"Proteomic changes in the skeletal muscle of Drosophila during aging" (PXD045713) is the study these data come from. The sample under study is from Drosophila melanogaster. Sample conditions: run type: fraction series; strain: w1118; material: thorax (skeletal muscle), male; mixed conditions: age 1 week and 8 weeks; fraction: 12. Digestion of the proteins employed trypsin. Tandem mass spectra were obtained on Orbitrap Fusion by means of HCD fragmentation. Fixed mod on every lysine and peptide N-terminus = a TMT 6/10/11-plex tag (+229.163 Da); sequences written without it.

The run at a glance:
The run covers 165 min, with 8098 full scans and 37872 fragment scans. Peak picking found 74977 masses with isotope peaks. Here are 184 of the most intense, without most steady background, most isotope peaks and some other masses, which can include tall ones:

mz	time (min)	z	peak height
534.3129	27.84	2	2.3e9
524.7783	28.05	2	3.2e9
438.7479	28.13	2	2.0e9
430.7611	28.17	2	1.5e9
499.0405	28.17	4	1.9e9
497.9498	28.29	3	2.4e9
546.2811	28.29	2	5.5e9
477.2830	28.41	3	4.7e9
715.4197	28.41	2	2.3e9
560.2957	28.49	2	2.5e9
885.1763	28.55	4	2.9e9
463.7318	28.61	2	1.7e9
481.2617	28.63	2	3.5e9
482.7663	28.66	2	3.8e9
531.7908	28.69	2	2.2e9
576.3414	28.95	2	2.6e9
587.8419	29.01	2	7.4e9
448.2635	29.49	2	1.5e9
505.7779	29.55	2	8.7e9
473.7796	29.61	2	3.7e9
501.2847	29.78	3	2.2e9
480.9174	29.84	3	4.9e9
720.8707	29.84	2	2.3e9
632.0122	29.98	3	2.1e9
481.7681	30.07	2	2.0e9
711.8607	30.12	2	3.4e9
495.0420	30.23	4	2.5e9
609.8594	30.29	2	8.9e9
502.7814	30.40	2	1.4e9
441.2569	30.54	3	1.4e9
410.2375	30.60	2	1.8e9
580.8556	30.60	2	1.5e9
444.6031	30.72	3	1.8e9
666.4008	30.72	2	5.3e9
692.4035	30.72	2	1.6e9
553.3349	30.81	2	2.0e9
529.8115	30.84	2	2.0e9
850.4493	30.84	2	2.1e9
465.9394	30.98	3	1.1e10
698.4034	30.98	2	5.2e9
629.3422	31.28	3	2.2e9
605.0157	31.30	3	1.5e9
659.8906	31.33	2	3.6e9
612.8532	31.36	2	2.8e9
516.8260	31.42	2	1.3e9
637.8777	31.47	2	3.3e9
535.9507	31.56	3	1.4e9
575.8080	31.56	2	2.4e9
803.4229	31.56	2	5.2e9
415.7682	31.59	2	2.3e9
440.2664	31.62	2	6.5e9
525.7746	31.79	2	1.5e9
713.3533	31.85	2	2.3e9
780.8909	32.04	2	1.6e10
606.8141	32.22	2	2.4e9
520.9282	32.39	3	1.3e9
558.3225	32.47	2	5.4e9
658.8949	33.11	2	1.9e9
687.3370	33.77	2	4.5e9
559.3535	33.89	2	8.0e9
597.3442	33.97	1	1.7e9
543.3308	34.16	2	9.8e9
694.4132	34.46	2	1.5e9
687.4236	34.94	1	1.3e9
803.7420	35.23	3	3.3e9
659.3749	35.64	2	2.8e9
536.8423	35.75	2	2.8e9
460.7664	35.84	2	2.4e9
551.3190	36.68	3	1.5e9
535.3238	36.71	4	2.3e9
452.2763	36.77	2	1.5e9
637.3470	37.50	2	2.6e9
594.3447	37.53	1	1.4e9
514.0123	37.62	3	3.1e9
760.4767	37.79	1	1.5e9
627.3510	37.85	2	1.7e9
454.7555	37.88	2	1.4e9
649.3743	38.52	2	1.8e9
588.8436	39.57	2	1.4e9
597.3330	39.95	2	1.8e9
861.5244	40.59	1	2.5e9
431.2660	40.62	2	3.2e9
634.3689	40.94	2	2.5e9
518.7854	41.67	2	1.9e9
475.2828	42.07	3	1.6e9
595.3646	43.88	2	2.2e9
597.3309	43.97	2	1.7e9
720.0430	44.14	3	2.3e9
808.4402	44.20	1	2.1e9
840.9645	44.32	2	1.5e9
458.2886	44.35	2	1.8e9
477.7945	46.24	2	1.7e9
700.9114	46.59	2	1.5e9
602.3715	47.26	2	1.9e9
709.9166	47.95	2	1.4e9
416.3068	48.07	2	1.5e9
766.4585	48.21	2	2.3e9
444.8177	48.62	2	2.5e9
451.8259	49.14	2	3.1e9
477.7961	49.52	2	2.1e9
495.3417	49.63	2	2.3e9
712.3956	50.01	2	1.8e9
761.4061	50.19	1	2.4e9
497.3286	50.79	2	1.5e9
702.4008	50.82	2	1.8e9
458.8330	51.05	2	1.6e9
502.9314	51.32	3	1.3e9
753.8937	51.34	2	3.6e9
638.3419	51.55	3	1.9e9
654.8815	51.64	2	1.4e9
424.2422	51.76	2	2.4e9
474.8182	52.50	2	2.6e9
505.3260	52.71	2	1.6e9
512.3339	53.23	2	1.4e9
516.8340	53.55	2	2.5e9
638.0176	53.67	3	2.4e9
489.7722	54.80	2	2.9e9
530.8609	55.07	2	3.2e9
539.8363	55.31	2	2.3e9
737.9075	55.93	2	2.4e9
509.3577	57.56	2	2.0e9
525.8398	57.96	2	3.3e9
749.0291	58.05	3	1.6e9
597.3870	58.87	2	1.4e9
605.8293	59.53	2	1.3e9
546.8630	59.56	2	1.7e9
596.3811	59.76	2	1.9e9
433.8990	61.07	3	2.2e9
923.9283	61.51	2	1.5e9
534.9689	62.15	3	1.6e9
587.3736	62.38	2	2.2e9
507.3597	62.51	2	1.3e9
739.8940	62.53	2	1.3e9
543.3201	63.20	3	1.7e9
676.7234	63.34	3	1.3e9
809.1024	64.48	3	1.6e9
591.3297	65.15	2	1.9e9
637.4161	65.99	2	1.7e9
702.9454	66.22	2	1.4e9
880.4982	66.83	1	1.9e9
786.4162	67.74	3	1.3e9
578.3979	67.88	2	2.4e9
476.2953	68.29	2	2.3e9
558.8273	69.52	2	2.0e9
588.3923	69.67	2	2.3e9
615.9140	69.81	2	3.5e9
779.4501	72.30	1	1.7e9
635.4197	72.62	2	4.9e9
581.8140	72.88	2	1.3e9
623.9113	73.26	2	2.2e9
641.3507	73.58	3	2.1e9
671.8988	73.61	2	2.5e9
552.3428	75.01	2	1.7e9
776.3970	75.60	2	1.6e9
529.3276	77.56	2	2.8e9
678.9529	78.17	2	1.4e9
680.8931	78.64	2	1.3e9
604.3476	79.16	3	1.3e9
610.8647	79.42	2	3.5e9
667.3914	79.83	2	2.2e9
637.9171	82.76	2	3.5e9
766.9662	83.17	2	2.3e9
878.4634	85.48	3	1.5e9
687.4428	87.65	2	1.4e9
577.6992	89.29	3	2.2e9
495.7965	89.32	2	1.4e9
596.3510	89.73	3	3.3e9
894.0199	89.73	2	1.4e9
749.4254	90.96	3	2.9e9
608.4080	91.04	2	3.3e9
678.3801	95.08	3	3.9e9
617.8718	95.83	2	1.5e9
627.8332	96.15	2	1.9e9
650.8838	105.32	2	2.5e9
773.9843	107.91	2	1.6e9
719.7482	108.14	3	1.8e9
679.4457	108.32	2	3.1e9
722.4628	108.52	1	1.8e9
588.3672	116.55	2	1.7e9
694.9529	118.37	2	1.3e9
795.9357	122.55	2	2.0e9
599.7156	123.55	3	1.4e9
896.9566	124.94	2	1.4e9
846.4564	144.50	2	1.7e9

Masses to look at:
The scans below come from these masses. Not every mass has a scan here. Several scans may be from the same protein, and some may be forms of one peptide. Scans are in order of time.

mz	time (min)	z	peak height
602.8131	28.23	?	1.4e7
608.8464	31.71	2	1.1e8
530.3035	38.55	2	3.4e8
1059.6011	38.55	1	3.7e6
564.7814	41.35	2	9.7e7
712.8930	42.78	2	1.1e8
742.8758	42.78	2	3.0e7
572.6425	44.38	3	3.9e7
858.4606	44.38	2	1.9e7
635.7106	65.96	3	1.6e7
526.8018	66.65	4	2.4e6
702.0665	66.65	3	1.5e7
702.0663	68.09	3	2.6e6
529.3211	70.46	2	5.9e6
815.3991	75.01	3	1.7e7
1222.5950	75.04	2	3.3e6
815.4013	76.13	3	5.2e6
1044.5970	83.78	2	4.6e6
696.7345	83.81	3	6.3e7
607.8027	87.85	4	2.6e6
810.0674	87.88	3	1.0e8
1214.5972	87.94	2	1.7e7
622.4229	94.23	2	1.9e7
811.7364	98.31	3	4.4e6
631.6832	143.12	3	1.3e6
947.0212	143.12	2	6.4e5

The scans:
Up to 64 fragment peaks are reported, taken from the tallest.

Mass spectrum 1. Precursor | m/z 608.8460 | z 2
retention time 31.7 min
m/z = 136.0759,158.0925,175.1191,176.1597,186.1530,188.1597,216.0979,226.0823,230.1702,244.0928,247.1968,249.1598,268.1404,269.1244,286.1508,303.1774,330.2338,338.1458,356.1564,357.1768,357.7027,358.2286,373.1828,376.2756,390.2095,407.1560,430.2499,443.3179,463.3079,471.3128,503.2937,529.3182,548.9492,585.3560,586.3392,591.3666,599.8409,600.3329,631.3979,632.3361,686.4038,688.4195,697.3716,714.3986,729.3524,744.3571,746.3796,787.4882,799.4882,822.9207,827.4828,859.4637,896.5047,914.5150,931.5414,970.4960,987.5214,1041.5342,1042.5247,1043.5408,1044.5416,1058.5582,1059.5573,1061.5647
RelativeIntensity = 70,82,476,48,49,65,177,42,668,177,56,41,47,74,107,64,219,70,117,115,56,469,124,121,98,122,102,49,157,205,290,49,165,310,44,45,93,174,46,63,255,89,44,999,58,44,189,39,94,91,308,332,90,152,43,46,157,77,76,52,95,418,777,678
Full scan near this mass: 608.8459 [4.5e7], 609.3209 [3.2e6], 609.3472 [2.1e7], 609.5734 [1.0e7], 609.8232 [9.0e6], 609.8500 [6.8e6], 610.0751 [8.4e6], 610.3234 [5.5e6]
Peak assignments: 714.3986: b4, 230.1702: tag ion, 175.1191: y1, 358.2286: b1, 859.4637: y7, 585.3560: b3, 827.4828: b5, 503.2937: y4, 686.4038: a4, 330.2338: a1, 471.3128: b2, 746.3796: y6, 216.0979: SQ internal, 244.0928: NE internal, 600.3329: precursor-NH3²⁺, 914.5150: b6, 373.1828: y3-NH3, 357.1768: LNE internal, 286.1508: y2-NH3, 390.2095: y3, 799.4882: a5, 599.8409: precursor-H2O²⁺, 896.5047: b6-H2O, 158.0925: y1-NH3, 303.1774: y2, 632.3361: y5, 729.3524: y6-NH3, 443.3179: a2, 697.3716: b4-NH3, 226.0823: NE-H2O internal
Candidate peptides:
1) QLNEISQR (confident)

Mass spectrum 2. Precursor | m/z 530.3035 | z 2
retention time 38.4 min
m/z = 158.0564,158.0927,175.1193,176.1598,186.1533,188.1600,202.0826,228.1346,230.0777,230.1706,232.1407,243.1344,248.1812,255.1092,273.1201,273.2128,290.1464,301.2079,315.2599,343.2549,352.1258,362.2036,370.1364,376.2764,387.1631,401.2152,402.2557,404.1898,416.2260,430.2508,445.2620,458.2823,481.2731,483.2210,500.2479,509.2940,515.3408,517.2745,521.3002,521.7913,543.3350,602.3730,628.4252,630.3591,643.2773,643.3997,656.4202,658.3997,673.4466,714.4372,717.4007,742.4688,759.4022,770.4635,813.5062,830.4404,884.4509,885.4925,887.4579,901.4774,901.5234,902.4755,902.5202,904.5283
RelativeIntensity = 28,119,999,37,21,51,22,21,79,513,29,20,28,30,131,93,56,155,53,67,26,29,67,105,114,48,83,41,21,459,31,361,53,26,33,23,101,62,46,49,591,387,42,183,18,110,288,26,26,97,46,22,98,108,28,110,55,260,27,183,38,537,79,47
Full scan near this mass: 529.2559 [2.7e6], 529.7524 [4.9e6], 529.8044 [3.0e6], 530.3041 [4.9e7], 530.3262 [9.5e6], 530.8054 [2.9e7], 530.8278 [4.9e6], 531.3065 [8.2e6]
Peak assignments: 175.1193: y1, 543.3350: b3, 230.1706: tag ion, 430.2508: b2, 656.4202: b4, 885.4925: b6, 630.3591: y5, 301.2079: b1, 273.1201: y2-NH3, 158.0927: y1-NH3, 387.1631: y3-NH3, 770.4635: b5, 515.3408: a3, 759.4022: y6, 273.2128: a1, 402.2557: a2, 230.0777: ND internal, 517.2745: y4, 290.1464: y2, 521.7913: precursor-NH3²⁺, 521.3002: precursor-H2O²⁺, 628.4252: a4, 404.1898: y3, 500.2479: y4-NH3, 202.0826: ND-CO internal, 742.4688: a5, 228.1346: LN internal, 243.1344: EL internal
Candidate peptides:
1) AELLNDR (confident)

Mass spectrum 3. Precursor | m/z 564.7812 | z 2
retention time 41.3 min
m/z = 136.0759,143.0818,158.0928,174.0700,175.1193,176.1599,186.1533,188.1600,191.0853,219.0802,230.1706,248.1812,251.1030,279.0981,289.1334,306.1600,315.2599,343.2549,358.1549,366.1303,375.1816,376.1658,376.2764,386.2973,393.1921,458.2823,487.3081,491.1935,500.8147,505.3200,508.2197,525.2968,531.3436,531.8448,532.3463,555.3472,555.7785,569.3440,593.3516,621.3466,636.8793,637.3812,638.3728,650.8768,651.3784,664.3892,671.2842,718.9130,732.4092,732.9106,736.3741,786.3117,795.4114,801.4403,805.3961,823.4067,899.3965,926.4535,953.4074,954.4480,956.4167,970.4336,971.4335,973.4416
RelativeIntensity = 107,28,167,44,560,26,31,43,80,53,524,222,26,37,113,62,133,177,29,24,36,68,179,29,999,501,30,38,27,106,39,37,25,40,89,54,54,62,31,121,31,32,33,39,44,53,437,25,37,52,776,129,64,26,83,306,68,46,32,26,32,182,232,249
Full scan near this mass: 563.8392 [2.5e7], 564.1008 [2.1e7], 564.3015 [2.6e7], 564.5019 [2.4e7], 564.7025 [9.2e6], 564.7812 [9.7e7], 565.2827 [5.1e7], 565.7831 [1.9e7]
Peak assignments: 393.1921: y3, 736.3741: b4, 175.1193: y1, 230.1706: tag ion, 458.2823: b2, 671.2842: y5, 823.4067: b5, 343.2549: b1, 158.0928: y1-NH3, 315.2599: a1, 786.3117: y6, 621.3466: b3, 289.1334: y2-NH3, 136.0759: imm(Y), 805.3961: b5-H2O, 191.0853: SM-CO internal, 376.1658: y3-NH3, 795.4114: a5, 306.1600: y2, 555.7785: precursor-H2O²⁺, 219.0802: SM internal, 926.4535: a6, 508.2197: y4, 491.1935: y4-NH3, 279.0981: DY internal, 375.1816: y3-H2O, 593.3516: a3, 954.4480: b6, 251.1030: DY-CO internal, 366.1303: YDS internal
Candidate peptides:
1) LDYDSMR (confident)

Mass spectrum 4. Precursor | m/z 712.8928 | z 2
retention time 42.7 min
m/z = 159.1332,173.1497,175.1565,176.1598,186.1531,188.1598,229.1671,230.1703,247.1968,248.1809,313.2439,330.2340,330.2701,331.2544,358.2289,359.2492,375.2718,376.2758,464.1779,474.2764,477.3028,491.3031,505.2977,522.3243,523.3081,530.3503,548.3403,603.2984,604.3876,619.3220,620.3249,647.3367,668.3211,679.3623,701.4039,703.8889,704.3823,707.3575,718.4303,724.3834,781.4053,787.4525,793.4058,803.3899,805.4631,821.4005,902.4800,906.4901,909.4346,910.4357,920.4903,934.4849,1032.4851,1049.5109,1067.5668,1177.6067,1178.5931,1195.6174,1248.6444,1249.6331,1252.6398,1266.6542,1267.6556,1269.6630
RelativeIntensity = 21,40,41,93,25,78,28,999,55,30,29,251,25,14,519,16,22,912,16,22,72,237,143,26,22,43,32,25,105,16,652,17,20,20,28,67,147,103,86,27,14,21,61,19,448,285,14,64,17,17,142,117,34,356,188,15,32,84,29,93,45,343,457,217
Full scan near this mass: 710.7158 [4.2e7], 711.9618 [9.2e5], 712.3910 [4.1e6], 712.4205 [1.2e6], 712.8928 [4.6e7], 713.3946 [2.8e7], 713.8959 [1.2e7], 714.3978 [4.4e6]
Peak assignments: 230.1703: tag ion, 376.2758: y1, 620.3249: b3, 358.2289: b1, 805.4631: y5, 1049.5109: b7, 821.4005: b5, 330.2340: a1, 491.3031: y2, 1067.5668: y7, 704.3823: precursor-NH3²⁺, 505.2977: b2, 920.4903: y6, 934.4849: b6, 604.3876: y3, 707.3575: b4, 718.4303: y4, 477.3028: a2, 703.8889: precursor-H2O²⁺, 906.4901: a6, 793.4058: a5, 1032.4851: b7-NH3, 701.4039: y4-NH3, 603.2984: b3-NH3, 474.2764: y2-NH3, 787.4525: y5-H2O, 679.3623: a4, 803.3899: b5-H2O, 359.2492: y1-NH3, 464.1779: FDSN internal, 902.4800: y6-H2O
Candidate peptides:
1) QFDSNIDK (confident)

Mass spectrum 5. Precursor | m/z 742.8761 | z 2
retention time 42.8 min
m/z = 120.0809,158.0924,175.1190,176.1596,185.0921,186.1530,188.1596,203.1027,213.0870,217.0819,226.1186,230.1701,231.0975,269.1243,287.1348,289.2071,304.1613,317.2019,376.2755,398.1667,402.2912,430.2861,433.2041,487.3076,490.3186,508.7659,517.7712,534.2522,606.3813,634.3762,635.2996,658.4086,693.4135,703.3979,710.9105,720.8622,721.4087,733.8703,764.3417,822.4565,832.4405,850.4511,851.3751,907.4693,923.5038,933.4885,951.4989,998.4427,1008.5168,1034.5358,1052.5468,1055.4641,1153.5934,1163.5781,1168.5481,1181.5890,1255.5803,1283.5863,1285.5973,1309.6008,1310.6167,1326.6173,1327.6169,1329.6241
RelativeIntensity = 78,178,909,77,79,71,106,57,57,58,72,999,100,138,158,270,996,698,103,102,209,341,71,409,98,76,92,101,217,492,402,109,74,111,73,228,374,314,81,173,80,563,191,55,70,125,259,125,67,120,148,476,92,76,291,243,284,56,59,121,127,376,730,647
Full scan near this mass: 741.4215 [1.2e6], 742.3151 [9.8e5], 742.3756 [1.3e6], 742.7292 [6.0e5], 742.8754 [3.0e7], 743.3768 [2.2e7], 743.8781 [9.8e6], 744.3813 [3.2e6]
Peak assignments: 230.1701: tag ion, 304.1613: y2, 175.1190: y1, 317.2019: b1, 850.4511: b6, 634.3762: b4, 1055.4641: y9, 487.3076: b3, 635.2996: y5, 721.4087: b5, 430.2861: b2, 733.8703: precursor-H2O²⁺, 1168.5481: y10, 289.2071: a1, 951.4989: b7, 1181.5890: b9, 606.3813: a4, 402.2912: a2, 851.3751: y7, 158.0924: y1-NH3, 822.4565: a6, 287.1348: y2-NH3, 1052.5468: b8, 998.4427: y8, 933.4885: b7-H2O, 1034.5358: b8-H2O, 703.3979: b5-H2O, 534.2522: y4, 231.0975: ET internal, 1153.5934: a9, 764.3417: y6, 832.4405: b6-H2O, 185.0921: TT-H2O internal, 120.0809: imm(F), 1163.5781: b9-H2O, 693.4135: a5, 433.2041: y3, 923.5038: a7, 217.0819: SE internal, 203.1027: TT internal, 213.0870: ET-H2O internal
Candidate peptides:
1) SLGFSETTEER (confident)

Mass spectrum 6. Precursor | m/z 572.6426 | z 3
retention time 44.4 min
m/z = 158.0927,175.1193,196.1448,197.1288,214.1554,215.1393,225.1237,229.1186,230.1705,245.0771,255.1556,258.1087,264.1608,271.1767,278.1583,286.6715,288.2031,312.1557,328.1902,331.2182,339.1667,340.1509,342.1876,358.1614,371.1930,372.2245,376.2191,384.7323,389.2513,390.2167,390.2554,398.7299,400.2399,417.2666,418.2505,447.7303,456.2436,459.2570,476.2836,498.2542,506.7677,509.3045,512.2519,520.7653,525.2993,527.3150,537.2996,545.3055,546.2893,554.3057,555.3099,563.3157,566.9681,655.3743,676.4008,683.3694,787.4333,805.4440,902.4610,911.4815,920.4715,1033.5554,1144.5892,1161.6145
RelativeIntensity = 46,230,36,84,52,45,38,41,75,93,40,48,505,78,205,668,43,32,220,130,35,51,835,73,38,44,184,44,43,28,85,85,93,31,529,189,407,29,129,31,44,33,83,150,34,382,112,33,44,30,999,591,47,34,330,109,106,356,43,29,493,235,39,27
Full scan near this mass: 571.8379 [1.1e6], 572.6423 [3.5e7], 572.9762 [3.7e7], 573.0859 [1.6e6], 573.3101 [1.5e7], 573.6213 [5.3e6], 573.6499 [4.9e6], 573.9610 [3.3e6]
Peak assignments: 555.3099: b3, 342.1876: b4²⁺, 563.3157: y5, 418.2505: b2, 920.4715: y8, 456.2436: b6²⁺, 527.3150: a3, 805.4440: y7, 676.4008: y6, 1033.5554: y9, 175.1193: y1, 278.1583: b3²⁺, 447.7303: b6-NH3²⁺, 520.7653: b7²⁺, 331.2182: b1, 476.2836: y4, 537.2996: b3-H2O, 683.3694: b4, 787.4333: y7-H2O, 245.0771: DE internal, 400.2399: b2-H2O, 398.7299: b5²⁺, 390.2554: a2, 197.1288: TL-H2O internal, 512.2519: b7-NH3²⁺, 271.1767: y2-NH3, 230.1705: tag ion, 358.1614: LDE internal, 340.1509: LDE-H2O internal, 566.9681: precursor-NH3³⁺, 158.0927: y1-NH3, 215.1393: TL internal, 546.2893: y5-NH3, 372.2245: y3-NH3, 902.4610: y8-H2O, 389.2513: y3, 288.2031: y2, 229.1186: LD internal, 1144.5892: y10-NH3, 655.3743: a4, 545.3055: y5-H2O, 911.4815: b6, 459.2570: y4-NH3, 390.2167: b5-NH3²⁺, 1161.6145: y10
Candidate peptides:
1) TSHQLDEISSTLR (confident)

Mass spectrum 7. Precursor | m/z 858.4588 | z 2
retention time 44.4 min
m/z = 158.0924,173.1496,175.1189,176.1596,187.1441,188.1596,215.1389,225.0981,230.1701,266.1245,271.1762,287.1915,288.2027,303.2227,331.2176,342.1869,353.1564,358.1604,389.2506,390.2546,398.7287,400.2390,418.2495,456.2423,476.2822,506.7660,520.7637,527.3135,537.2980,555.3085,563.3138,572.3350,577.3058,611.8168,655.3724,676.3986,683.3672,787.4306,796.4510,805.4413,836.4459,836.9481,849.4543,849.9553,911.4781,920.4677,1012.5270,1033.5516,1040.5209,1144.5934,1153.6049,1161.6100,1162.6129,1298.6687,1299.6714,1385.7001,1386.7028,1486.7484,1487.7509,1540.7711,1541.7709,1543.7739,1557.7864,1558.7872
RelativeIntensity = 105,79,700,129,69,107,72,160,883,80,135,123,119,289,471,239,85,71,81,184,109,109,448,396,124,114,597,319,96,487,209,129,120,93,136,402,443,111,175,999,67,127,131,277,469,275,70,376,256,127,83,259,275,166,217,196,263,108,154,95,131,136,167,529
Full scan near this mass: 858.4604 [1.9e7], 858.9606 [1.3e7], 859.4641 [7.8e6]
Same neutral mass as scan 6, in a different charge state and at about the same time. Shared peaks include that scan's y3, y4, y5, y6, y7, y8, y9 and y10.
Peak assignments: 805.4413: y7, 230.1701: tag ion, 175.1189: y1, 520.7637: b7²⁺, 555.3085: b3, 331.2176: b1, 911.4781: b6, 418.2495: b2, 683.3672: b4, 676.3986: y6, 456.2423: b6²⁺, 1033.5516: y9, 527.3135: a3, 303.2227: a1, 920.4677: y8, 1162.6129: y10+i, 1386.7028: y12+i, 1161.6100: y10, 1040.5209: b7, 1299.6714: y11+i, 563.3138: y5, 1385.7001: y12, 390.2546: a2, 796.4510: b5, 1298.6687: y11, 225.0981: SH internal, 655.3724: a4, 271.1762: y2-NH3, 849.4543: precursor-H2O²⁺, 1144.5934: y10-NH3, 476.2822: y4, 577.3058: b8²⁺, 288.2027: y2, 787.4306: y7-H2O, 400.2390: b2-H2O, 158.0924: y1-NH3, 537.2980: b3-H2O, 611.8168: b9-H2O²⁺, 353.1564: SHQ internal, 1153.6049: b8, 389.2506: y3, 266.1245: HQ internal, 215.1389: TL internal, 358.1604: LDE internal, 1012.5270: a7, 187.1441: TL-CO internal
Candidate peptides:
1) TSHQLDEISSTLR (confident)

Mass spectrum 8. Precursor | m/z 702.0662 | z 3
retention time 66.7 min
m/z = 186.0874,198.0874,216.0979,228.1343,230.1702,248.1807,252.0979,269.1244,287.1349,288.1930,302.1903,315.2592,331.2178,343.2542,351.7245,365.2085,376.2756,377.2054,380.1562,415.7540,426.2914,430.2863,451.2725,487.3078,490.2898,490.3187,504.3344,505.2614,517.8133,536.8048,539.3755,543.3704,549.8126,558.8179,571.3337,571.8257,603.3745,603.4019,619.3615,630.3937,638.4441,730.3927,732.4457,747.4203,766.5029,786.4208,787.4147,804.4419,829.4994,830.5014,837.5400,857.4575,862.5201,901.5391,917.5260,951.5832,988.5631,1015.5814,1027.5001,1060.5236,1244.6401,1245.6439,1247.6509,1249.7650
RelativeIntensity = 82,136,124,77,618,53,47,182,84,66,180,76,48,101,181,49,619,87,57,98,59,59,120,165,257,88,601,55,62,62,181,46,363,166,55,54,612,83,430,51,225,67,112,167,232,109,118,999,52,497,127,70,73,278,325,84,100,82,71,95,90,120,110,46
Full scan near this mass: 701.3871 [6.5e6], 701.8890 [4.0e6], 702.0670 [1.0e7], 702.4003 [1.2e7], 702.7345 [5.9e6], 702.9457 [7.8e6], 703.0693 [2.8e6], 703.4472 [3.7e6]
Peak assignments: 804.4419: y5, 376.2756: y1, 230.1702: tag ion, 603.3745: b3, 504.3344: y2, 830.5014: b5, 619.3615: y3, 917.5260: y6, 901.5391: b6, 490.2898: b2, 766.5029: b5-CH4SO, 638.4441: b4-CH4SO, 269.1244: ANT-H2O internal, 539.3755: b3-CH4SO, 747.4203: y4, 487.3078: y2-NH3, 198.0874: NT-H2O internal, 837.5400: b6-CH4SO, 216.0979: NT internal, 787.4147: y5-NH3, 988.5631: y7, 377.2054: b1, 951.5832: b7-CH4SO, 287.1349: ANT internal, 186.0874: AN internal, 1015.5814: b7, 228.1343: VQ internal, 730.3927: y4-NH3, 426.2914: b2-CH4SO, 365.2085: y4-H2O²⁺
Candidate peptides:
1) M(+15.99)ILVQANTAIGQDQK (confident)

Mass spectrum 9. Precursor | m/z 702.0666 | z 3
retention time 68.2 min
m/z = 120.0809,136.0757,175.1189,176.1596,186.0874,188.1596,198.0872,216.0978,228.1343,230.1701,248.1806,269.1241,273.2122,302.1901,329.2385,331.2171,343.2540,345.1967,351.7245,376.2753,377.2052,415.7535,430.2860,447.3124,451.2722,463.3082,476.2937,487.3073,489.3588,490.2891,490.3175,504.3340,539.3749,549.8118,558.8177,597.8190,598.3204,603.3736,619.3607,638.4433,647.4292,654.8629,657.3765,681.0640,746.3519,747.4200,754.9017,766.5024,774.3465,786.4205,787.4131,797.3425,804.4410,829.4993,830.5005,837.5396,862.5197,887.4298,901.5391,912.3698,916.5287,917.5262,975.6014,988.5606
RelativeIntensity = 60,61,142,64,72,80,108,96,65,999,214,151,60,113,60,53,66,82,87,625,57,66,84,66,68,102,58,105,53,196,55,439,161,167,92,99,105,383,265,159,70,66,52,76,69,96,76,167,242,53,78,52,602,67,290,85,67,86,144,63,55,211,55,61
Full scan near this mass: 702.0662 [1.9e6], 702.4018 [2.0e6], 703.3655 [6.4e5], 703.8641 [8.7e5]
Same precursor as scan 8. Shared peaks include scan 8's b6, y1, y2, y3, y4, y5, y6 and y7.
Peak assignments: 230.1701: tag ion, 376.2753: y1, 804.4410: y5, 504.3340: y2, 603.3736: b3, 830.5005: b5, 619.3607: y3, 917.5262: y6, 490.2891: b2, 766.5024: b5-CH4SO, 539.3749: b3-CH4SO, 638.4433: b4-CH4SO, 901.5391: b6, 198.0872: NT-H2O internal, 487.3073: y2-NH3, 216.0978: NT internal, 747.4200: y4, 837.5396: b6-CH4SO, 787.4131: y5-NH3, 186.0874: AN internal, 228.1343: VQ internal, 988.5606: y7, 377.2052: b1
Candidate peptides:
1) M(+15.99)ILVQANTAIGQDQK (confident)
Another precursor seems to contribute: TVISQALSK/2 at m/z 702.95, with 430.2860: b2, 463.3082: y2, 647.4292: y4, 829.4993: b6, 862.5197: y6, 975.6014: y7

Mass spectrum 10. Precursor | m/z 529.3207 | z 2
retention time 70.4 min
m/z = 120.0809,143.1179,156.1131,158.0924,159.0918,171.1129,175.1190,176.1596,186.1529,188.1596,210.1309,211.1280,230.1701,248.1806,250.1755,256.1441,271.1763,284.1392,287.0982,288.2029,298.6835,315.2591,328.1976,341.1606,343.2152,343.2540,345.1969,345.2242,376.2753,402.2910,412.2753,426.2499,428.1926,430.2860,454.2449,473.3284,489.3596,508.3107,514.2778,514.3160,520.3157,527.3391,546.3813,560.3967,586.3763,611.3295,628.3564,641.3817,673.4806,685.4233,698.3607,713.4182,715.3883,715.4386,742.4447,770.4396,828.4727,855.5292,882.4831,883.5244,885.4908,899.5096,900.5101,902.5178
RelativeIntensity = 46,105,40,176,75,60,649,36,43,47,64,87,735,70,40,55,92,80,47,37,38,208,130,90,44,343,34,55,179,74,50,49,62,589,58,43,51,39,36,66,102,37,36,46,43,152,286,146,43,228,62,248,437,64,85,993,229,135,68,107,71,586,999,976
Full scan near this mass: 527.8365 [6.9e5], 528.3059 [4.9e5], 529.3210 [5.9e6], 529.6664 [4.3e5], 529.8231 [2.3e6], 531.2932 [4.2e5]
Peak assignments: 770.4396: b5, 230.1701: tag ion, 175.1190: y1, 430.2860: b2, 715.3883: y6, 343.2540: b1, 628.3564: y5, 713.4182: b4, 685.4233: a4, 315.2591: a1, 158.0924: y1-NH3, 611.3295: y5-NH3, 855.5292: a6, 328.1976: y3-NH3, 883.5244: b6, 143.1179: GI-CO internal, 520.3157: precursor-H2O²⁺, 271.1763: y2-NH3, 341.1606: PWG internal, 742.4447: a5, 284.1392: PW internal, 159.0918: imm(W), 402.2910: a2, 698.3607: y6-NH3, 428.1926: SPWG internal, 171.1129: GI internal, 454.2449: PWGI internal, 345.2242: y3, 256.1441: PW-CO internal, 412.2753: b2-H2O, 527.3391: b3, 288.2029: y2, 514.2778: y4-NH3
Candidate peptides:
1) LSPWGIR (confident)

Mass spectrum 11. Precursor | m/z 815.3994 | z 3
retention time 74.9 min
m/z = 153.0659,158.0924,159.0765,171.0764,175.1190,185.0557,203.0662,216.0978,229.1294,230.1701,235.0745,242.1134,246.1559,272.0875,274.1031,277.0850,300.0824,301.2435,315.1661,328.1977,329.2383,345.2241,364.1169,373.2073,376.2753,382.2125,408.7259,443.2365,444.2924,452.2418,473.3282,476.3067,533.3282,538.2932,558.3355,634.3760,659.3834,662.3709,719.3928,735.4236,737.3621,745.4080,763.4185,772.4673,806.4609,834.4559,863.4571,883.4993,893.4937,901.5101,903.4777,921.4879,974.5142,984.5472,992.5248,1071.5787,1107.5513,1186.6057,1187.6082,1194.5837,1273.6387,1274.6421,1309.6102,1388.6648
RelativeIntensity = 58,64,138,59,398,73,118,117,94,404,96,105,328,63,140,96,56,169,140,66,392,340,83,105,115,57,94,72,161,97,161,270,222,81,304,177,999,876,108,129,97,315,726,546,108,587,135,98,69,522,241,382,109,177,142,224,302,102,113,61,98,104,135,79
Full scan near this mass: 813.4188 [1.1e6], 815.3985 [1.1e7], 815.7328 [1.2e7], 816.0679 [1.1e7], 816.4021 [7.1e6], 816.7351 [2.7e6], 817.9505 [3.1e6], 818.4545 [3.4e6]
Peak assignments: 659.3834: y6, 662.3709: b4, 763.4185: b5, 834.4559: b6, 772.4673: y7, 901.5101: y8, 230.1701: tag ion, 175.1190: y1, 329.2383: b1, 921.4879: b7, 345.2241: y3, 246.1559: y2, 745.4080: b5-H2O, 558.3355: y5, 1107.5513: b9, 476.3067: b2, 903.4777: b7-H2O, 1071.5787: y10-CH4SO, 533.3282: b3, 984.5472: y9-CH4SO, 634.3760: a4, 301.2435: a1, 444.2924: y4, 992.5248: b8, 274.1031: SAD internal, 315.1661: TNV internal, 159.0765: AS internal, 1309.6102: b11, 735.4236: a5, 203.0662: DS internal, 216.0978: TN internal, 1187.6082: y11-CH4SO+i, 974.5142: b8-H2O, 806.4609: a6, 1274.6421: y12-CH4SO+i, 1186.6057: y11-CH4SO, 1273.6387: y12-CH4SO, 883.4993: y8-H2O, 277.0850: M(+15.99)E internal, 235.0745: SM(+15.99) internal, 229.1294: y2-NH3, 364.1169: SM(+15.99)E internal, 1388.6648: y13-CH4SO, 185.0557: DS-H2O internal, 893.4937: a7, 328.1977: y3-NH3, 158.0924: y1-NH3, 1194.5837: b10
Candidate peptides:
1) VFGETASADSDSM(+15.99)EITNVVAR (confident)

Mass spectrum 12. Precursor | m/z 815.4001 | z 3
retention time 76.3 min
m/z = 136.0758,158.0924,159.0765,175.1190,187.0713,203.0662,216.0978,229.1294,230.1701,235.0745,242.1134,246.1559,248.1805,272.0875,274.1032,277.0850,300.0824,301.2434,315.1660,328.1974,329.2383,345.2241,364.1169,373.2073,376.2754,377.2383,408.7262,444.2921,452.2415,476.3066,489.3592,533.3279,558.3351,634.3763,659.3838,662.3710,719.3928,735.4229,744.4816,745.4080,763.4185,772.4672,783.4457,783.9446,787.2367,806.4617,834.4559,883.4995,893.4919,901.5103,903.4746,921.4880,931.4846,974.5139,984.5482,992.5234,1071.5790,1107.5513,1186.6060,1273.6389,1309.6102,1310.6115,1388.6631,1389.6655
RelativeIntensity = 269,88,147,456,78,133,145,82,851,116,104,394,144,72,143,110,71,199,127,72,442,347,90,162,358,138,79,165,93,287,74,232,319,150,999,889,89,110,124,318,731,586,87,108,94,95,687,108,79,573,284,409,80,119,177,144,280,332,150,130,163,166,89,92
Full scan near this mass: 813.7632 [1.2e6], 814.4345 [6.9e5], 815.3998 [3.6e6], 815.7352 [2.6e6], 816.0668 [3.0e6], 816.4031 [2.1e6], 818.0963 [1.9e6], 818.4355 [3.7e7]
Same precursor as scan 11. Recurring here: scan 11's y1, y2, y3, y4, y5, y6, y7 and y8.
Peak assignments: 659.3838: y6, 662.3710: b4, 230.1701: tag ion, 763.4185: b5, 834.4559: b6, 772.4672: y7, 901.5103: y8, 175.1190: y1, 329.2383: b1, 921.4880: b7, 246.1559: y2, 345.2241: y3, 1107.5513: b9, 558.3351: y5, 745.4080: b5-H2O, 476.3066: b2, 903.4746: b7-H2O, 1071.5790: y10-CH4SO, 533.3279: b3, 301.2434: a1, 984.5482: y9-CH4SO, 1310.6115: b11+i, 444.2921: y4, 1309.6102: b11, 634.3763: a4, 1186.6060: y11-CH4SO, 159.0765: AS internal, 216.0978: TN internal, 992.5234: b8, 274.1032: SAD internal, 203.0662: DS internal, 1273.6389: y12-CH4SO, 315.1660: TNV internal, 974.5139: b8-H2O, 235.0745: SM(+15.99) internal, 735.4229: a5, 277.0850: M(+15.99)E internal, 883.4995: y8-H2O, 806.4617: a6, 1389.6655: y13-CH4SO+i, 364.1169: SM(+15.99)E internal, 1388.6631: y13-CH4SO, 158.0924: y1-NH3, 229.1294: y2-NH3, 893.4919: a7, 187.0713: GE internal, 328.1974: y3-NH3
Candidate peptides:
1) VFGETASADSDSM(+15.99)EITNVVAR (confident)

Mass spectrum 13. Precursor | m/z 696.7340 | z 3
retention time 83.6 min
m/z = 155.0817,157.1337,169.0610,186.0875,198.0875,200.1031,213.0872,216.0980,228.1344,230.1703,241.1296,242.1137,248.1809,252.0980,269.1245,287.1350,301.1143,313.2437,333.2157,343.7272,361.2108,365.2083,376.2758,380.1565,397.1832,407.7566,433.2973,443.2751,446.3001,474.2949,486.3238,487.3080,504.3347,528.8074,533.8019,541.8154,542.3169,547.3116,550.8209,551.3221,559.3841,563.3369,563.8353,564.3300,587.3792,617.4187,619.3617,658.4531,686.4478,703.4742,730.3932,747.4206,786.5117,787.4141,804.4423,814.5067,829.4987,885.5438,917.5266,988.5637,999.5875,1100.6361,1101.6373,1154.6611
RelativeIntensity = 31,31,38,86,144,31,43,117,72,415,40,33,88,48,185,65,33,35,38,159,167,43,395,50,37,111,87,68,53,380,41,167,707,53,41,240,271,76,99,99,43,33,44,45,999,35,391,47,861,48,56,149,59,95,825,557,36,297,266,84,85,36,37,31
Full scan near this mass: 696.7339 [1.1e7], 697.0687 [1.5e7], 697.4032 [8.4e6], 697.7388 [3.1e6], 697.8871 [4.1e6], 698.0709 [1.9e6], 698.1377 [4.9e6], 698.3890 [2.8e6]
Compared with scan 8, this peptide measures about 16.00 Da lighter. The peaks in common include that scan's y1, y2, y3, y4, y5, y6 and y7. Moved by the same mass: scan 8's b1 to 361.2108, b2 to 474.2949, b3 to 587.3792, b5 to 814.5067, b6 to 885.5438.
Peak assignments: 587.3792: b3, 686.4478: b4, 804.4423: y5, 504.3347: y2, 814.5067: b5, 230.1703: tag ion, 376.2758: y1, 619.3617: y3, 474.2949: b2, 885.5438: b6, 917.5266: y6, 269.1245: ANT-H2O internal, 487.3080: y2-NH3, 361.2108: b1, 747.4206: y4, 198.0875: NT-H2O internal, 216.0980: NT internal, 787.4141: y5-NH3, 186.0875: AN internal, 999.5875: b7, 988.5637: y7, 228.1344: VQ internal, 287.1350: ANT internal, 786.5117: a5, 730.3932: y4-NH3, 446.3001: a2, 658.4531: a4, 559.3841: a3, 365.2083: y4-H2O²⁺, 486.3238: y2-H2O, 333.2157: a1, 1101.6373: b8+i, 1100.6361: b8, 301.1143: GQD internal, 200.1031: QA internal
Candidate peptides:
1) MILVQANTAIGQDQK (confident)

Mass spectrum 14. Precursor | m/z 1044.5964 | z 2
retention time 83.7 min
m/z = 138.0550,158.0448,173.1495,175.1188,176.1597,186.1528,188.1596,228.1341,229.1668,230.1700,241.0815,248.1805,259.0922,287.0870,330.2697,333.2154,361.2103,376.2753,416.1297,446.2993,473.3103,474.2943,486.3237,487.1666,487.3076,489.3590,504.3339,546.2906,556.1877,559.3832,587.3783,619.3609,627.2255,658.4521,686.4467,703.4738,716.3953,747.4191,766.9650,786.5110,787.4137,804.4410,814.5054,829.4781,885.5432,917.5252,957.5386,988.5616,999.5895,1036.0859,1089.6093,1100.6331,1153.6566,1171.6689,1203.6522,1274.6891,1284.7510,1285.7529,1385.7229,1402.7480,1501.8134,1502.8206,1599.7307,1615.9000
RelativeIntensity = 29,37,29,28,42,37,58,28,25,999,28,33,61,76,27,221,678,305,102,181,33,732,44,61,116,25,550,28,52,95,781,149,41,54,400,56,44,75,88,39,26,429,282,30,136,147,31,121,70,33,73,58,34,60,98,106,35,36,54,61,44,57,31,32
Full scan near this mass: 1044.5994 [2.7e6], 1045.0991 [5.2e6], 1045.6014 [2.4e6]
The same neutral mass as scan 13, at another charge and at about the same time. Recurring here: scan 13's b8, y1, y2, y3, y4, y5, y6 and y7.
Peak assignments: 230.1700: tag ion, 587.3783: b3, 474.2943: b2, 361.2103: b1, 504.3339: y2, 804.4410: y5, 686.4467: b4, 376.2753: y1, 814.5054: b5, 333.2154: a1, 446.2993: a2, 619.3609: y3, 917.5252: y6, 885.5432: b6, 988.5616: y7, 487.3076: y2-NH3, 1274.6891: y10, 1203.6522: y9, 559.3832: a3, 747.4191: y4, 1089.6093: y8, 999.5895: b7, 1402.7480: y11, 1171.6689: b9, 1100.6331: b8, 1502.8206: y12+i, 658.4521: a4, 1385.7229: y11-NH3, 1501.8134: y12, 486.3237: y2-H2O, 786.5110: a5, 1285.7529: b10+i, 1284.7510: b10, 1153.6566: b9-H2O, 1036.0859: precursor-NH3²⁺, 228.1341: VQ internal, 787.4137: y5-NH3
Candidate peptides:
1) MILVQANTAIGQDQK (confident)

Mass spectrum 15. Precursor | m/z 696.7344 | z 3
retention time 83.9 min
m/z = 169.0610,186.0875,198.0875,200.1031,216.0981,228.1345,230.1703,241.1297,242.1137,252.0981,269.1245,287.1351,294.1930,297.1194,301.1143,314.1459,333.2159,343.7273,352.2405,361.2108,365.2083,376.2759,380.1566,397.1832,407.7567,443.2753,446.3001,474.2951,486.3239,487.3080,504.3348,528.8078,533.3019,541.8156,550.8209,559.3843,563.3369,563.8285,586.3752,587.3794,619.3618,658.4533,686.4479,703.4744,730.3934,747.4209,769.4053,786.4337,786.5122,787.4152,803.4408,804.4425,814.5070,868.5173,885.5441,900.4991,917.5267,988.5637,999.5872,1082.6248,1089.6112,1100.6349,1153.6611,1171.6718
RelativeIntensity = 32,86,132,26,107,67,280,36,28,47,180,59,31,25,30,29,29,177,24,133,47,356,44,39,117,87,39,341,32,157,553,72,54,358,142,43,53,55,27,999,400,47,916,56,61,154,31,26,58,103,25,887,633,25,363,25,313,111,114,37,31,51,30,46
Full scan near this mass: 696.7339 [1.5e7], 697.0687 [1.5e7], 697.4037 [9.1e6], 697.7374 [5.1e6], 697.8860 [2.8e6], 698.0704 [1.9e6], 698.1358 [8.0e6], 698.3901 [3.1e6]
Same precursor as scan 13 and at about the same time. Shared peaks include that scan's b8, y1, y2, y3, y4, y5, y6 and y7.
Peak assignments: 587.3794: b3, 686.4479: b4, 804.4425: y5, 814.5070: b5, 504.3348: y2, 619.3618: y3, 885.5441: b6, 376.2759: y1, 474.2951: b2, 917.5267: y6, 230.1703: tag ion, 269.1245: ANT-H2O internal, 487.3080: y2-NH3, 747.4209: y4, 361.2108: b1, 198.0875: NT-H2O internal, 999.5872: b7, 988.5637: y7, 216.0981: NT internal, 787.4152: y5-NH3, 186.0875: AN internal, 228.1345: VQ internal, 730.3934: y4-NH3, 287.1351: ANT internal, 786.5122: a5, 1100.6349: b8, 365.2083: y4-H2O²⁺, 658.4533: a4, 1171.6718: b9, 559.3843: a3, 446.3001: a2, 1082.6248: b8-H2O, 486.3239: y2-H2O, 1089.6112: y8, 1153.6611: b9-H2O, 301.1143: GQD internal, 333.2159: a1, 314.1459: QAN internal, 200.1031: QA internal, 786.4337: y5-H2O, 900.4991: y6-NH3, 868.5173: b6-NH3
Candidate peptides:
1) MILVQANTAIGQDQK (confident)

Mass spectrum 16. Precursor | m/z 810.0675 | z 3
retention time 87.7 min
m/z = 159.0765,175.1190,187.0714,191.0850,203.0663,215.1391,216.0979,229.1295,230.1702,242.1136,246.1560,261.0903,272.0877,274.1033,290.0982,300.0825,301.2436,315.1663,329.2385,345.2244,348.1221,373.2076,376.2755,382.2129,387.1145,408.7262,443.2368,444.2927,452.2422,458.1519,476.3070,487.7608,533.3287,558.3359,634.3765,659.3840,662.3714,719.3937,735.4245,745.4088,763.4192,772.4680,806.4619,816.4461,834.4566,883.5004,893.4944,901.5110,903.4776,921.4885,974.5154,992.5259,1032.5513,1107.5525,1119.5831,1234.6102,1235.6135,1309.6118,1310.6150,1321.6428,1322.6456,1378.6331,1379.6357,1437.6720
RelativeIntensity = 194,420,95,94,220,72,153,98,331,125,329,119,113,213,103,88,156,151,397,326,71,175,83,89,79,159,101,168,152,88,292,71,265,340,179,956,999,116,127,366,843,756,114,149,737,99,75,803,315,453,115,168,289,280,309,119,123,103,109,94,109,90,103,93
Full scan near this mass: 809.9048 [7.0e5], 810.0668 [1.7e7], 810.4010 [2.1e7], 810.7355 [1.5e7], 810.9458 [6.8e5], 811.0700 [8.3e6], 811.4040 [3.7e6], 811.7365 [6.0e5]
Compared with scan 11, this peptide measures about 16.00 Da lighter. The peaks in common include scan 11's y1, y2, y3, y4, y5, y6, y7 and y8.
Peak assignments: 662.3714: b4, 659.3840: y6, 763.4192: b5, 901.5110: y8, 772.4680: y7, 834.4566: b6, 921.4885: b7, 175.1190: y1, 329.2385: b1, 745.4088: b5-H2O, 558.3359: y5, 230.1702: tag ion, 246.1560: y2, 345.2244: y3, 903.4776: b7-H2O, 1119.5831: y10, 476.3070: b2, 1032.5513: y9, 1107.5525: b9, 533.3287: b3, 203.0663: DS internal, 274.1033: SAD internal, 159.0765: AS internal, 634.3765: a4, 992.5259: b8, 444.2927: y4, 301.2436: a1, 216.0979: TN internal, 315.1663: TNV internal, 816.4461: b6-H2O, 735.4245: a5, 1235.6135: y11+i, 1234.6102: y11, 261.0903: ME internal, 974.5154: b8-H2O, 806.4619: a6, 272.0877: SDS-H2O internal, 1322.6456: y12+i, 1310.6150: b11+i, 1379.6357: b12-H2O+i, 290.0982: SDS internal, 1309.6118: b11, 883.5004: y8-H2O, 229.1295: y2-NH3, 187.0714: GE internal, 1321.6428: y12, 1378.6331: b12-H2O, 893.4944: a7, 215.1391: IT internal, 348.1221: SME internal
Candidate peptides:
1) VFGETASADSDSMEITNVVAR (confident)

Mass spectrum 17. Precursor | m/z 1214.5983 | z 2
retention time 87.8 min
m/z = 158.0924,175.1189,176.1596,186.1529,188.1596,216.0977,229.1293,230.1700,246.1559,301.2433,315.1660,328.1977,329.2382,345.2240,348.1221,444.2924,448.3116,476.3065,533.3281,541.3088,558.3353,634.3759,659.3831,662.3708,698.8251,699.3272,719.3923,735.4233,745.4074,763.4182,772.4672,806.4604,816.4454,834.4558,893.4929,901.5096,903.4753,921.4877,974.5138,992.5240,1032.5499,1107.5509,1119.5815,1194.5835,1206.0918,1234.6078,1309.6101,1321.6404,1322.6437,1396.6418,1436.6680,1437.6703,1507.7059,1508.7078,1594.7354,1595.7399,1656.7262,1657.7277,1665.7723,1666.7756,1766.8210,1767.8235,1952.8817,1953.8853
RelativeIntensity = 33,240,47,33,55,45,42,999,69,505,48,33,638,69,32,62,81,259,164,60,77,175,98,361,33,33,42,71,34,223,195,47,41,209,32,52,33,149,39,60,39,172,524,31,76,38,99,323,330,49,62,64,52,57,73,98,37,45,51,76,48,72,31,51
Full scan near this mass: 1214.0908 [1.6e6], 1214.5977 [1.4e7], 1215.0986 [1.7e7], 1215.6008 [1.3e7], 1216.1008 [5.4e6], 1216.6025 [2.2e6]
The same neutral mass as scan 16, at another charge and at about the same time. The peaks in common include scan 16's y5, y6, y7, y8, y9, y10, y11 and y12.
Peak assignments: 230.1700: tag ion, 329.2382: b1, 1119.5815: y10, 301.2433: a1, 662.3708: b4, 1322.6437: y12+i, 1321.6404: y12, 476.3065: b2, 175.1189: y1, 763.4182: b5, 834.4558: b6, 772.4672: y7, 634.3759: a4, 1107.5509: b9, 533.3281: b3, 921.4877: b7, 1309.6101: b11, 659.3831: y6, 1595.7399: y15+i, 448.3116: a2, 558.3353: y5, 1206.0918: precursor-NH3²⁺, 1666.7756: y16+i, 1594.7354: y15, 1767.8235: y17+i, 735.4233: a5, 246.1559: y2, 345.2240: y3, 1437.6703: y13+i, 1436.6680: y13, 444.2924: y4, 992.5240: b8, 541.3088: y5-NH3, 1508.7078: y14+i, 1507.7059: y14, 901.5096: y8, 1953.8853: y19+i, 1665.7723: y16, 1396.6418: b12, 315.1660: TNV internal, 1766.8210: y17, 806.4604: a6, 1657.7277: b14+i, 216.0977: TN internal, 229.1293: y2-NH3, 816.4454: b6-H2O, 1032.5499: y9, 974.5138: b8-H2O, 1234.6078: y11, 1656.7262: b14, 745.4074: b5-H2O, 328.1977: y3-NH3, 158.0924: y1-NH3, 903.4753: b7-H2O, 893.4929: a7, 348.1221: SME internal, 1194.5835: b10, 1952.8817: y19
Candidate peptides:
1) VFGETASADSDSMEITNVVAR (confident)

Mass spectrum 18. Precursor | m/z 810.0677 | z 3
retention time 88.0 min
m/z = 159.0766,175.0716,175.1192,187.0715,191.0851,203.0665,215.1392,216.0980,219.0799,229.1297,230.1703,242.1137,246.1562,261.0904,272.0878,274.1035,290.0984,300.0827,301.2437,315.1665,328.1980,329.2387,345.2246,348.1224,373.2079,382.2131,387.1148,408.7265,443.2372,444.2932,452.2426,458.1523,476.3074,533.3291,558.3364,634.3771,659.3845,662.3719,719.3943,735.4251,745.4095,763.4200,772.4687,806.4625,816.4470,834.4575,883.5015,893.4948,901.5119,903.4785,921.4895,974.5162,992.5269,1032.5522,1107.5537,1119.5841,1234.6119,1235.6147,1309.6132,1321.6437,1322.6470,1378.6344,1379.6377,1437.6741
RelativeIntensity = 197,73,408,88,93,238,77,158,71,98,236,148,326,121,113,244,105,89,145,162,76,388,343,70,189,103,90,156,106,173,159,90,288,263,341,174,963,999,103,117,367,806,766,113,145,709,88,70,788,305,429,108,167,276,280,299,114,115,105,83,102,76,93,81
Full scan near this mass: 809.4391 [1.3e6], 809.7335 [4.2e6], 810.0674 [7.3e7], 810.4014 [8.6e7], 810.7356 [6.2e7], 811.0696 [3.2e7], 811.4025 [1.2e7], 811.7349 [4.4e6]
The same precursor as scan 16 and at about the same time. The peaks in common include scan 16's y5, y6, y7, y8, y9, y10, y11 and y12.
Peak assignments: 662.3719: b4, 659.3845: y6, 763.4200: b5, 901.5119: y8, 772.4687: y7, 834.4575: b6, 921.4895: b7, 175.1192: y1, 329.2387: b1, 745.4095: b5-H2O, 345.2246: y3, 558.3364: y5, 246.1562: y2, 903.4785: b7-H2O, 1119.5841: y10, 476.3074: b2, 1107.5537: b9, 1032.5522: y9, 533.3291: b3, 274.1035: SAD internal, 203.0665: DS internal, 230.1703: tag ion, 159.0766: AS internal, 634.3771: a4, 444.2932: y4, 992.5269: b8, 315.1665: TNV internal, 216.0980: TN internal, 816.4470: b6-H2O, 301.2437: a1, 261.0904: ME internal, 735.4251: a5, 1235.6147: y11+i, 1234.6119: y11, 806.4625: a6, 272.0878: SDS-H2O internal, 974.5162: b8-H2O, 1309.6132: b11, 290.0984: SDS internal, 1322.6470: y12+i, 229.1297: y2-NH3, 191.0851: SM-CO internal, 1379.6377: b12-H2O+i, 187.0715: GE internal, 883.5015: y8-H2O, 1321.6437: y12, 215.1392: IT internal, 328.1980: y3-NH3, 1378.6344: b12-H2O, 175.0716: DS-CO internal, 219.0799: SM internal, 348.1224: SME internal, 893.4948: a7
Candidate peptides:
1) VFGETASADSDSMEITNVVAR (confident)

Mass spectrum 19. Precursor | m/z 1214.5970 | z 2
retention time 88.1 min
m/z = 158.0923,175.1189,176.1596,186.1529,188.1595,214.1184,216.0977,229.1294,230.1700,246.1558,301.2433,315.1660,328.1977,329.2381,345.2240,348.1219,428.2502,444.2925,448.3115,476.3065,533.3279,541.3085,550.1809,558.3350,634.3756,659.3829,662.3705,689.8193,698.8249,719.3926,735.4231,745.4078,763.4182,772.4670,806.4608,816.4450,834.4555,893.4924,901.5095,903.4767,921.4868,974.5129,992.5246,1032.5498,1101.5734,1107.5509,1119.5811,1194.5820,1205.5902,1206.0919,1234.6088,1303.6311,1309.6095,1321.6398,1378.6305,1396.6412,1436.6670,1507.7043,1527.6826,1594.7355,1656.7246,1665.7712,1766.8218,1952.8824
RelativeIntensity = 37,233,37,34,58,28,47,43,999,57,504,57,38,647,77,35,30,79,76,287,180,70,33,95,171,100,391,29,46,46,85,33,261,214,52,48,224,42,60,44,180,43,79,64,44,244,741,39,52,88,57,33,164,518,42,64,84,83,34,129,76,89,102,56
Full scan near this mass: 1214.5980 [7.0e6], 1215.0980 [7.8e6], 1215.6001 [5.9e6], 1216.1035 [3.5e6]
The same neutral mass as scan 16, at another charge and at about the same time. The peaks in common include that scan's y5, y6, y7, y8, y9, y10, y11 and y12.
Peak assignments: 230.1700: tag ion, 1119.5811: y10, 329.2381: b1, 1321.6398: y12, 301.2433: a1, 662.3705: b4, 476.3065: b2, 763.4182: b5, 1107.5509: b9, 175.1189: y1, 834.4555: b6, 772.4670: y7, 533.3279: b3, 921.4868: b7, 634.3756: a4, 1309.6095: b11, 1594.7355: y15, 1766.8218: y17, 659.3829: y6, 558.3350: y5, 1665.7712: y16, 1206.0919: precursor-NH3²⁺, 735.4231: a5, 1436.6670: y13, 1507.7043: y14, 992.5246: b8, 444.2925: y4, 345.2240: y3, 1656.7246: b14, 448.3115: a2, 541.3085: y5-NH3, 1032.5498: y9, 1396.6412: b12, 901.5095: y8, 1234.6088: y11, 246.1558: y2, 315.1660: TNV internal, 1952.8824: y19, 1205.5902: precursor-H2O²⁺, 806.4608: a6, 816.4450: b6-H2O, 216.0977: TN internal, 903.4767: b7-H2O, 1101.5734: y10-H2O, 974.5129: b8-H2O, 229.1294: y2-NH3, 893.4924: a7, 1378.6305: b12-H2O, 1194.5820: b10, 328.1977: y3-NH3, 158.0923: y1-NH3, 348.1219: SME internal, 1527.6826: b13, 1303.6311: y12-H2O, 745.4078: b5-H2O, 428.2502: ITNV internal, 214.1184: NV internal
Candidate peptides:
1) VFGETASADSDSMEITNVVAR (confident)

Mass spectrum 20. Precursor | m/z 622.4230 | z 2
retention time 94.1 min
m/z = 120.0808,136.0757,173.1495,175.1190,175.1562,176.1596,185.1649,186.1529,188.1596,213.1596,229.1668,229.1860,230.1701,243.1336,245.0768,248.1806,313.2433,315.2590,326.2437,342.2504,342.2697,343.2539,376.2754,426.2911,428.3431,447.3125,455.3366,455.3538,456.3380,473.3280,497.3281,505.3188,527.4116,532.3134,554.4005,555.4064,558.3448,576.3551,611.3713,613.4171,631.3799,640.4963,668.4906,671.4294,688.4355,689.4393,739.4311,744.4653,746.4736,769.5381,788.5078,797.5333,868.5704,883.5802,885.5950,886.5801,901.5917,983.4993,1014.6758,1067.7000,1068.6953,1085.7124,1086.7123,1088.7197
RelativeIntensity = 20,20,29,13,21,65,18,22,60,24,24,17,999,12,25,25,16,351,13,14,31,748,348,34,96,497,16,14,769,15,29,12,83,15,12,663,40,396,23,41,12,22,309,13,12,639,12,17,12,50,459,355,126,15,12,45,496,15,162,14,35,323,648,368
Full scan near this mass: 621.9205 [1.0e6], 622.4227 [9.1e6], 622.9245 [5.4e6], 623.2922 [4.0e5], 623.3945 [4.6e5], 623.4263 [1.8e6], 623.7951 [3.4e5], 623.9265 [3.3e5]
Peak assignments: 230.1701: tag ion, 456.3380: b2, 343.2539: b1, 555.4064: b3, 689.4393: y4, 447.3125: y2, 901.5917: y6, 788.5078: y5, 576.3551: y3, 797.5333: b5, 315.2590: a1, 376.2754: y1, 668.4906: b4, 868.5704: b6, 428.3431: a2, 527.4116: a3, 769.5381: a5, 613.4171: precursor-H2O²⁺, 558.3448: y3-H2O, 213.1596: LV internal, 640.4963: a4, 185.1649: LV-CO internal, 883.5802: y6-H2O, 671.4294: y4-H2O, 326.2437: LVL internal, 243.1336: LE internal
Candidate peptides:
1) LLVLEAK (confident)

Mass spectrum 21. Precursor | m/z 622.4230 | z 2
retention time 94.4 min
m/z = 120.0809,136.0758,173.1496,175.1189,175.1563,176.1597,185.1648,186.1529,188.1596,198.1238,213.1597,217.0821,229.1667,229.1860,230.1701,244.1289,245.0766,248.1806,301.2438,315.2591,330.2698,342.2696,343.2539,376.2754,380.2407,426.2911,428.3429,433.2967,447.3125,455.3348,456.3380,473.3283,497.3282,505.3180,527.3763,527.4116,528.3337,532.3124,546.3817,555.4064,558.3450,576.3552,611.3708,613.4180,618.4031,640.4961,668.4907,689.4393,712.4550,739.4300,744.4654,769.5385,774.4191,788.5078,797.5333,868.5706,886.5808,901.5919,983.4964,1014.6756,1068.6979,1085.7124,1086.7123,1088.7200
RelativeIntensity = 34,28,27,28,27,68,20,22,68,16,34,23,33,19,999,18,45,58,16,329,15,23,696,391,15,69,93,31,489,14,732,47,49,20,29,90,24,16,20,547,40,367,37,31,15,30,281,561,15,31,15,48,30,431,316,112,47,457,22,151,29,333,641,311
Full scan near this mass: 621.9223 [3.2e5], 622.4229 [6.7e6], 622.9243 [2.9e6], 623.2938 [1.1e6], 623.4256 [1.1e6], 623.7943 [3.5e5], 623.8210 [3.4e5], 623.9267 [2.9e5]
The same precursor as scan 20 and at about the same time. Recurring here: scan 20's b5, b6, y1, y2, y3, y4, y5 and y6.
Peak assignments: 230.1701: tag ion, 456.3380: b2, 343.2539: b1, 689.4393: y4, 555.4064: b3, 447.3125: y2, 901.5919: y6, 788.5078: y5, 376.2754: y1, 576.3552: y3, 315.2591: a1, 797.5333: b5, 668.4907: b4, 868.5706: b6, 428.3429: a2, 527.4116: a3, 769.5385: a5, 558.3450: y3-H2O, 213.1597: LV internal, 613.4180: precursor-H2O²⁺, 640.4961: a4, 185.1648: LV-CO internal
Candidate peptides:
1) LLVLEAK (confident)

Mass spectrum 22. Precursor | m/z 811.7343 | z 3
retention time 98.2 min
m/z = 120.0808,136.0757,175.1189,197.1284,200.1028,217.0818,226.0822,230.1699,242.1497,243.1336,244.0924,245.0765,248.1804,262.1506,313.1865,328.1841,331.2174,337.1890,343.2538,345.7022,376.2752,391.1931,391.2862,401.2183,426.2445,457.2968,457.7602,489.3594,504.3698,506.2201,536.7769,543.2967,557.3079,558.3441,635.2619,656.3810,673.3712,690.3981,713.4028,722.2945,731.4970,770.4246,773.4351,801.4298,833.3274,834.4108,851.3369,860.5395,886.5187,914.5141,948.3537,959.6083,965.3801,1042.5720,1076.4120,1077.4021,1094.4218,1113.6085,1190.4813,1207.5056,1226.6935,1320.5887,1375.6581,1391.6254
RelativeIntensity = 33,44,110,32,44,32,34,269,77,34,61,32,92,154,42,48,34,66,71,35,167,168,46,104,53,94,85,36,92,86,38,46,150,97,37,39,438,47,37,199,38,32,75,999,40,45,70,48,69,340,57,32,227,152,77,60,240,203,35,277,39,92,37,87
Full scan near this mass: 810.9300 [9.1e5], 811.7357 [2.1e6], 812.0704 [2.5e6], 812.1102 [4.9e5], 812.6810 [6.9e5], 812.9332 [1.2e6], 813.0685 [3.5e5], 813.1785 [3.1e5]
Peak assignments: 801.4298: b5, 673.3712: b4, 914.5141: b6, 1207.5056: y10, 230.1699: tag ion, 1094.4218: y9, 965.3801: y8, 1113.6085: b8, 722.2945: y6, 391.1931: y3, 262.1506: y2, 1042.5720: b7, 175.1189: y1, 558.3441: b3, 457.2968: b2, 1320.5887: y11, 1391.6254: y12, 506.2201: y4, 242.1497: QI internal, 1076.4120: y9-H2O, 773.4351: a5, 343.2538: b1, 851.3369: y7, 886.5187: a6, 244.0924: DQ internal, 1077.4021: y9-NH3, 948.3537: y8-NH3, 200.1028: QA internal, 313.1865: IQA internal, 833.3274: y7-H2O, 1226.6935: b9, 635.2619: y5, 1190.4813: y10-NH3, 243.1336: LE internal, 245.0765: ED internal, 217.0818: TD internal
Candidate peptides:
1) LNTDQIQAILENESEDESR (confident)

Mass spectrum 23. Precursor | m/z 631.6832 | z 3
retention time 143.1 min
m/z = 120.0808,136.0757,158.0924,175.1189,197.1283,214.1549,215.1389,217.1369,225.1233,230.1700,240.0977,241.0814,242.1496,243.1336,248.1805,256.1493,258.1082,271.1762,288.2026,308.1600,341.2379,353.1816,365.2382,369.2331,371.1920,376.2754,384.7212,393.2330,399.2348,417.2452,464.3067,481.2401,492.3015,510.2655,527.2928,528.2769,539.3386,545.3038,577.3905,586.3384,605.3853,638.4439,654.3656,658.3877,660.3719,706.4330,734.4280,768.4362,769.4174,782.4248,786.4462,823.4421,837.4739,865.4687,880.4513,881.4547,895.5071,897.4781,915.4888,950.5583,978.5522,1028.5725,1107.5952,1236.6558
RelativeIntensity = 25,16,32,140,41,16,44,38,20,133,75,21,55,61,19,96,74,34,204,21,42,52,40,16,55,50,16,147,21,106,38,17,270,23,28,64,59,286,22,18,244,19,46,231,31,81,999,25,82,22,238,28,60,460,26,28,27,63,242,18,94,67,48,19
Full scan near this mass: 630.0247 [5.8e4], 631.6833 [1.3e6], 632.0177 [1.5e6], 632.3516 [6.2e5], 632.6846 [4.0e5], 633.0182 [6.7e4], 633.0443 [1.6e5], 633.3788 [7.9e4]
Peak assignments: 734.4280: b4, 865.4687: b5, 545.3038: y4, 492.3015: b2, 605.3853: b3, 915.4888: y7, 786.4462: y6, 658.3877: y5, 288.2026: y2, 393.2330: b1, 175.1189: y1, 230.1700: tag ion, 417.2452: y3, 978.5522: b6, 769.4174: y6-NH3, 706.4330: a4, 240.0977: EQ-H2O internal, 258.1082: EQ internal, 1028.5725: y8, 528.2769: y4-NH3, 897.4781: y7-H2O, 243.1336: LE internal, 837.4739: a5, 371.1920: LEQ internal, 242.1496: QI internal, 353.1816: LEQ-H2O internal, 1107.5952: b7, 215.1389: LE-CO internal, 365.2382: a1, 464.3067: a2, 271.1762: y2-NH3, 158.0924: y1-NH3, 527.2928: y4-H2O, 768.4362: y6-H2O, 577.3905: a3, 399.2348: y3-H2O, 225.1233: LE-H2O internal, 950.5583: a6, 214.1549: QI-CO internal, 384.7212: y6-H2O²⁺, 136.0757: imm(Y)
Candidate peptides:
1) YVLEMLEQIQELR (confident)

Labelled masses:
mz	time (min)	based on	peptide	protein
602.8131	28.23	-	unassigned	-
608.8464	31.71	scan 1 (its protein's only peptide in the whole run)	QLNEISQR	Orp8 (rests on one peptide)
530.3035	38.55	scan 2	AELLNDR	Spn43Ab
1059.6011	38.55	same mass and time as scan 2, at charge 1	AELLNDR	Spn43Ab
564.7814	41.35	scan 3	LDYDSMR	Cyp6a20
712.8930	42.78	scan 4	QFDSNIDK	Spn43Ab
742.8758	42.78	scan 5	SLGFSETTEER	Sec8
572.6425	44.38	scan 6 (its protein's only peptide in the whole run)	TSHQLDEISSTLR	Snap29 (rests on one peptide)
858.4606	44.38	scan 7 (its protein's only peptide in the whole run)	TSHQLDEISSTLR	Snap29 (rests on one peptide)
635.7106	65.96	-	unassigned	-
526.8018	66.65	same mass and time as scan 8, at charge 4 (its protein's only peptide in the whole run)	M(+15.99)ILVQANTAIGQDQK	DppIII (rests on one peptide)
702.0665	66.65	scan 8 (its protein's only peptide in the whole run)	M(+15.99)ILVQANTAIGQDQK	DppIII (rests on one peptide)
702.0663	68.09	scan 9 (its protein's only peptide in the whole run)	M(+15.99)ILVQANTAIGQDQK	DppIII (rests on one peptide)
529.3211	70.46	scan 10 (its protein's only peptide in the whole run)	LSPWGIR	GH25853p (Q9VIU8) (rests on one peptide)
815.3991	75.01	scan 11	VFGETASADSDSM(+15.99)EITNVVAR	Cyp6a20
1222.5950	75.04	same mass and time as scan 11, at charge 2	VFGETASADSDSM(+15.99)EITNVVAR	Cyp6a20
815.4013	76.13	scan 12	VFGETASADSDSM(+15.99)EITNVVAR	Cyp6a20
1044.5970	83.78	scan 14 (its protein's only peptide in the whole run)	MILVQANTAIGQDQK	DppIII (rests on one peptide)
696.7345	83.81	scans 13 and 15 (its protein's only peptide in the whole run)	MILVQANTAIGQDQK	DppIII (rests on one peptide)
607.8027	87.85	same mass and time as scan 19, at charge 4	VFGETASADSDSMEITNVVAR	Cyp6a20
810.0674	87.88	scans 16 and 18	VFGETASADSDSMEITNVVAR	Cyp6a20
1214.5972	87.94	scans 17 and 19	VFGETASADSDSMEITNVVAR	Cyp6a20
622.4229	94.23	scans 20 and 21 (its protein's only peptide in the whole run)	LLVLEAK	CG9286 (rests on one peptide)
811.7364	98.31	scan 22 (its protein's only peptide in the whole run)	LNTDQIQAILENESEDESR	polyprotein (rests on one peptide)
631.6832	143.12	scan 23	YVLEMLEQIQELR	Sec8
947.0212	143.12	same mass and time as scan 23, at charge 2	YVLEMLEQIQELR	Sec8

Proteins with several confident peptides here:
- Scans 2 and 4: 2 peptides of FI01422p (Spn43Ab, A1Z6V5). These scans cover residues 131-138 and 171-177 of its 393 residues.
- Scans 3, 11, 12, 16, 17, 18 and 19: 2 peptides of Probable cytochrome P450 6a20 (Cyp6a20, Q9V773). These scans cover residues 160-180 and 346-352 of its 501 residues.
- Scans 5 and 23: 2 peptides of Exocyst complex component 4 (Sec8, Q9VNH6). These scans cover residues 32-42 and 125-137 of its 985 residues.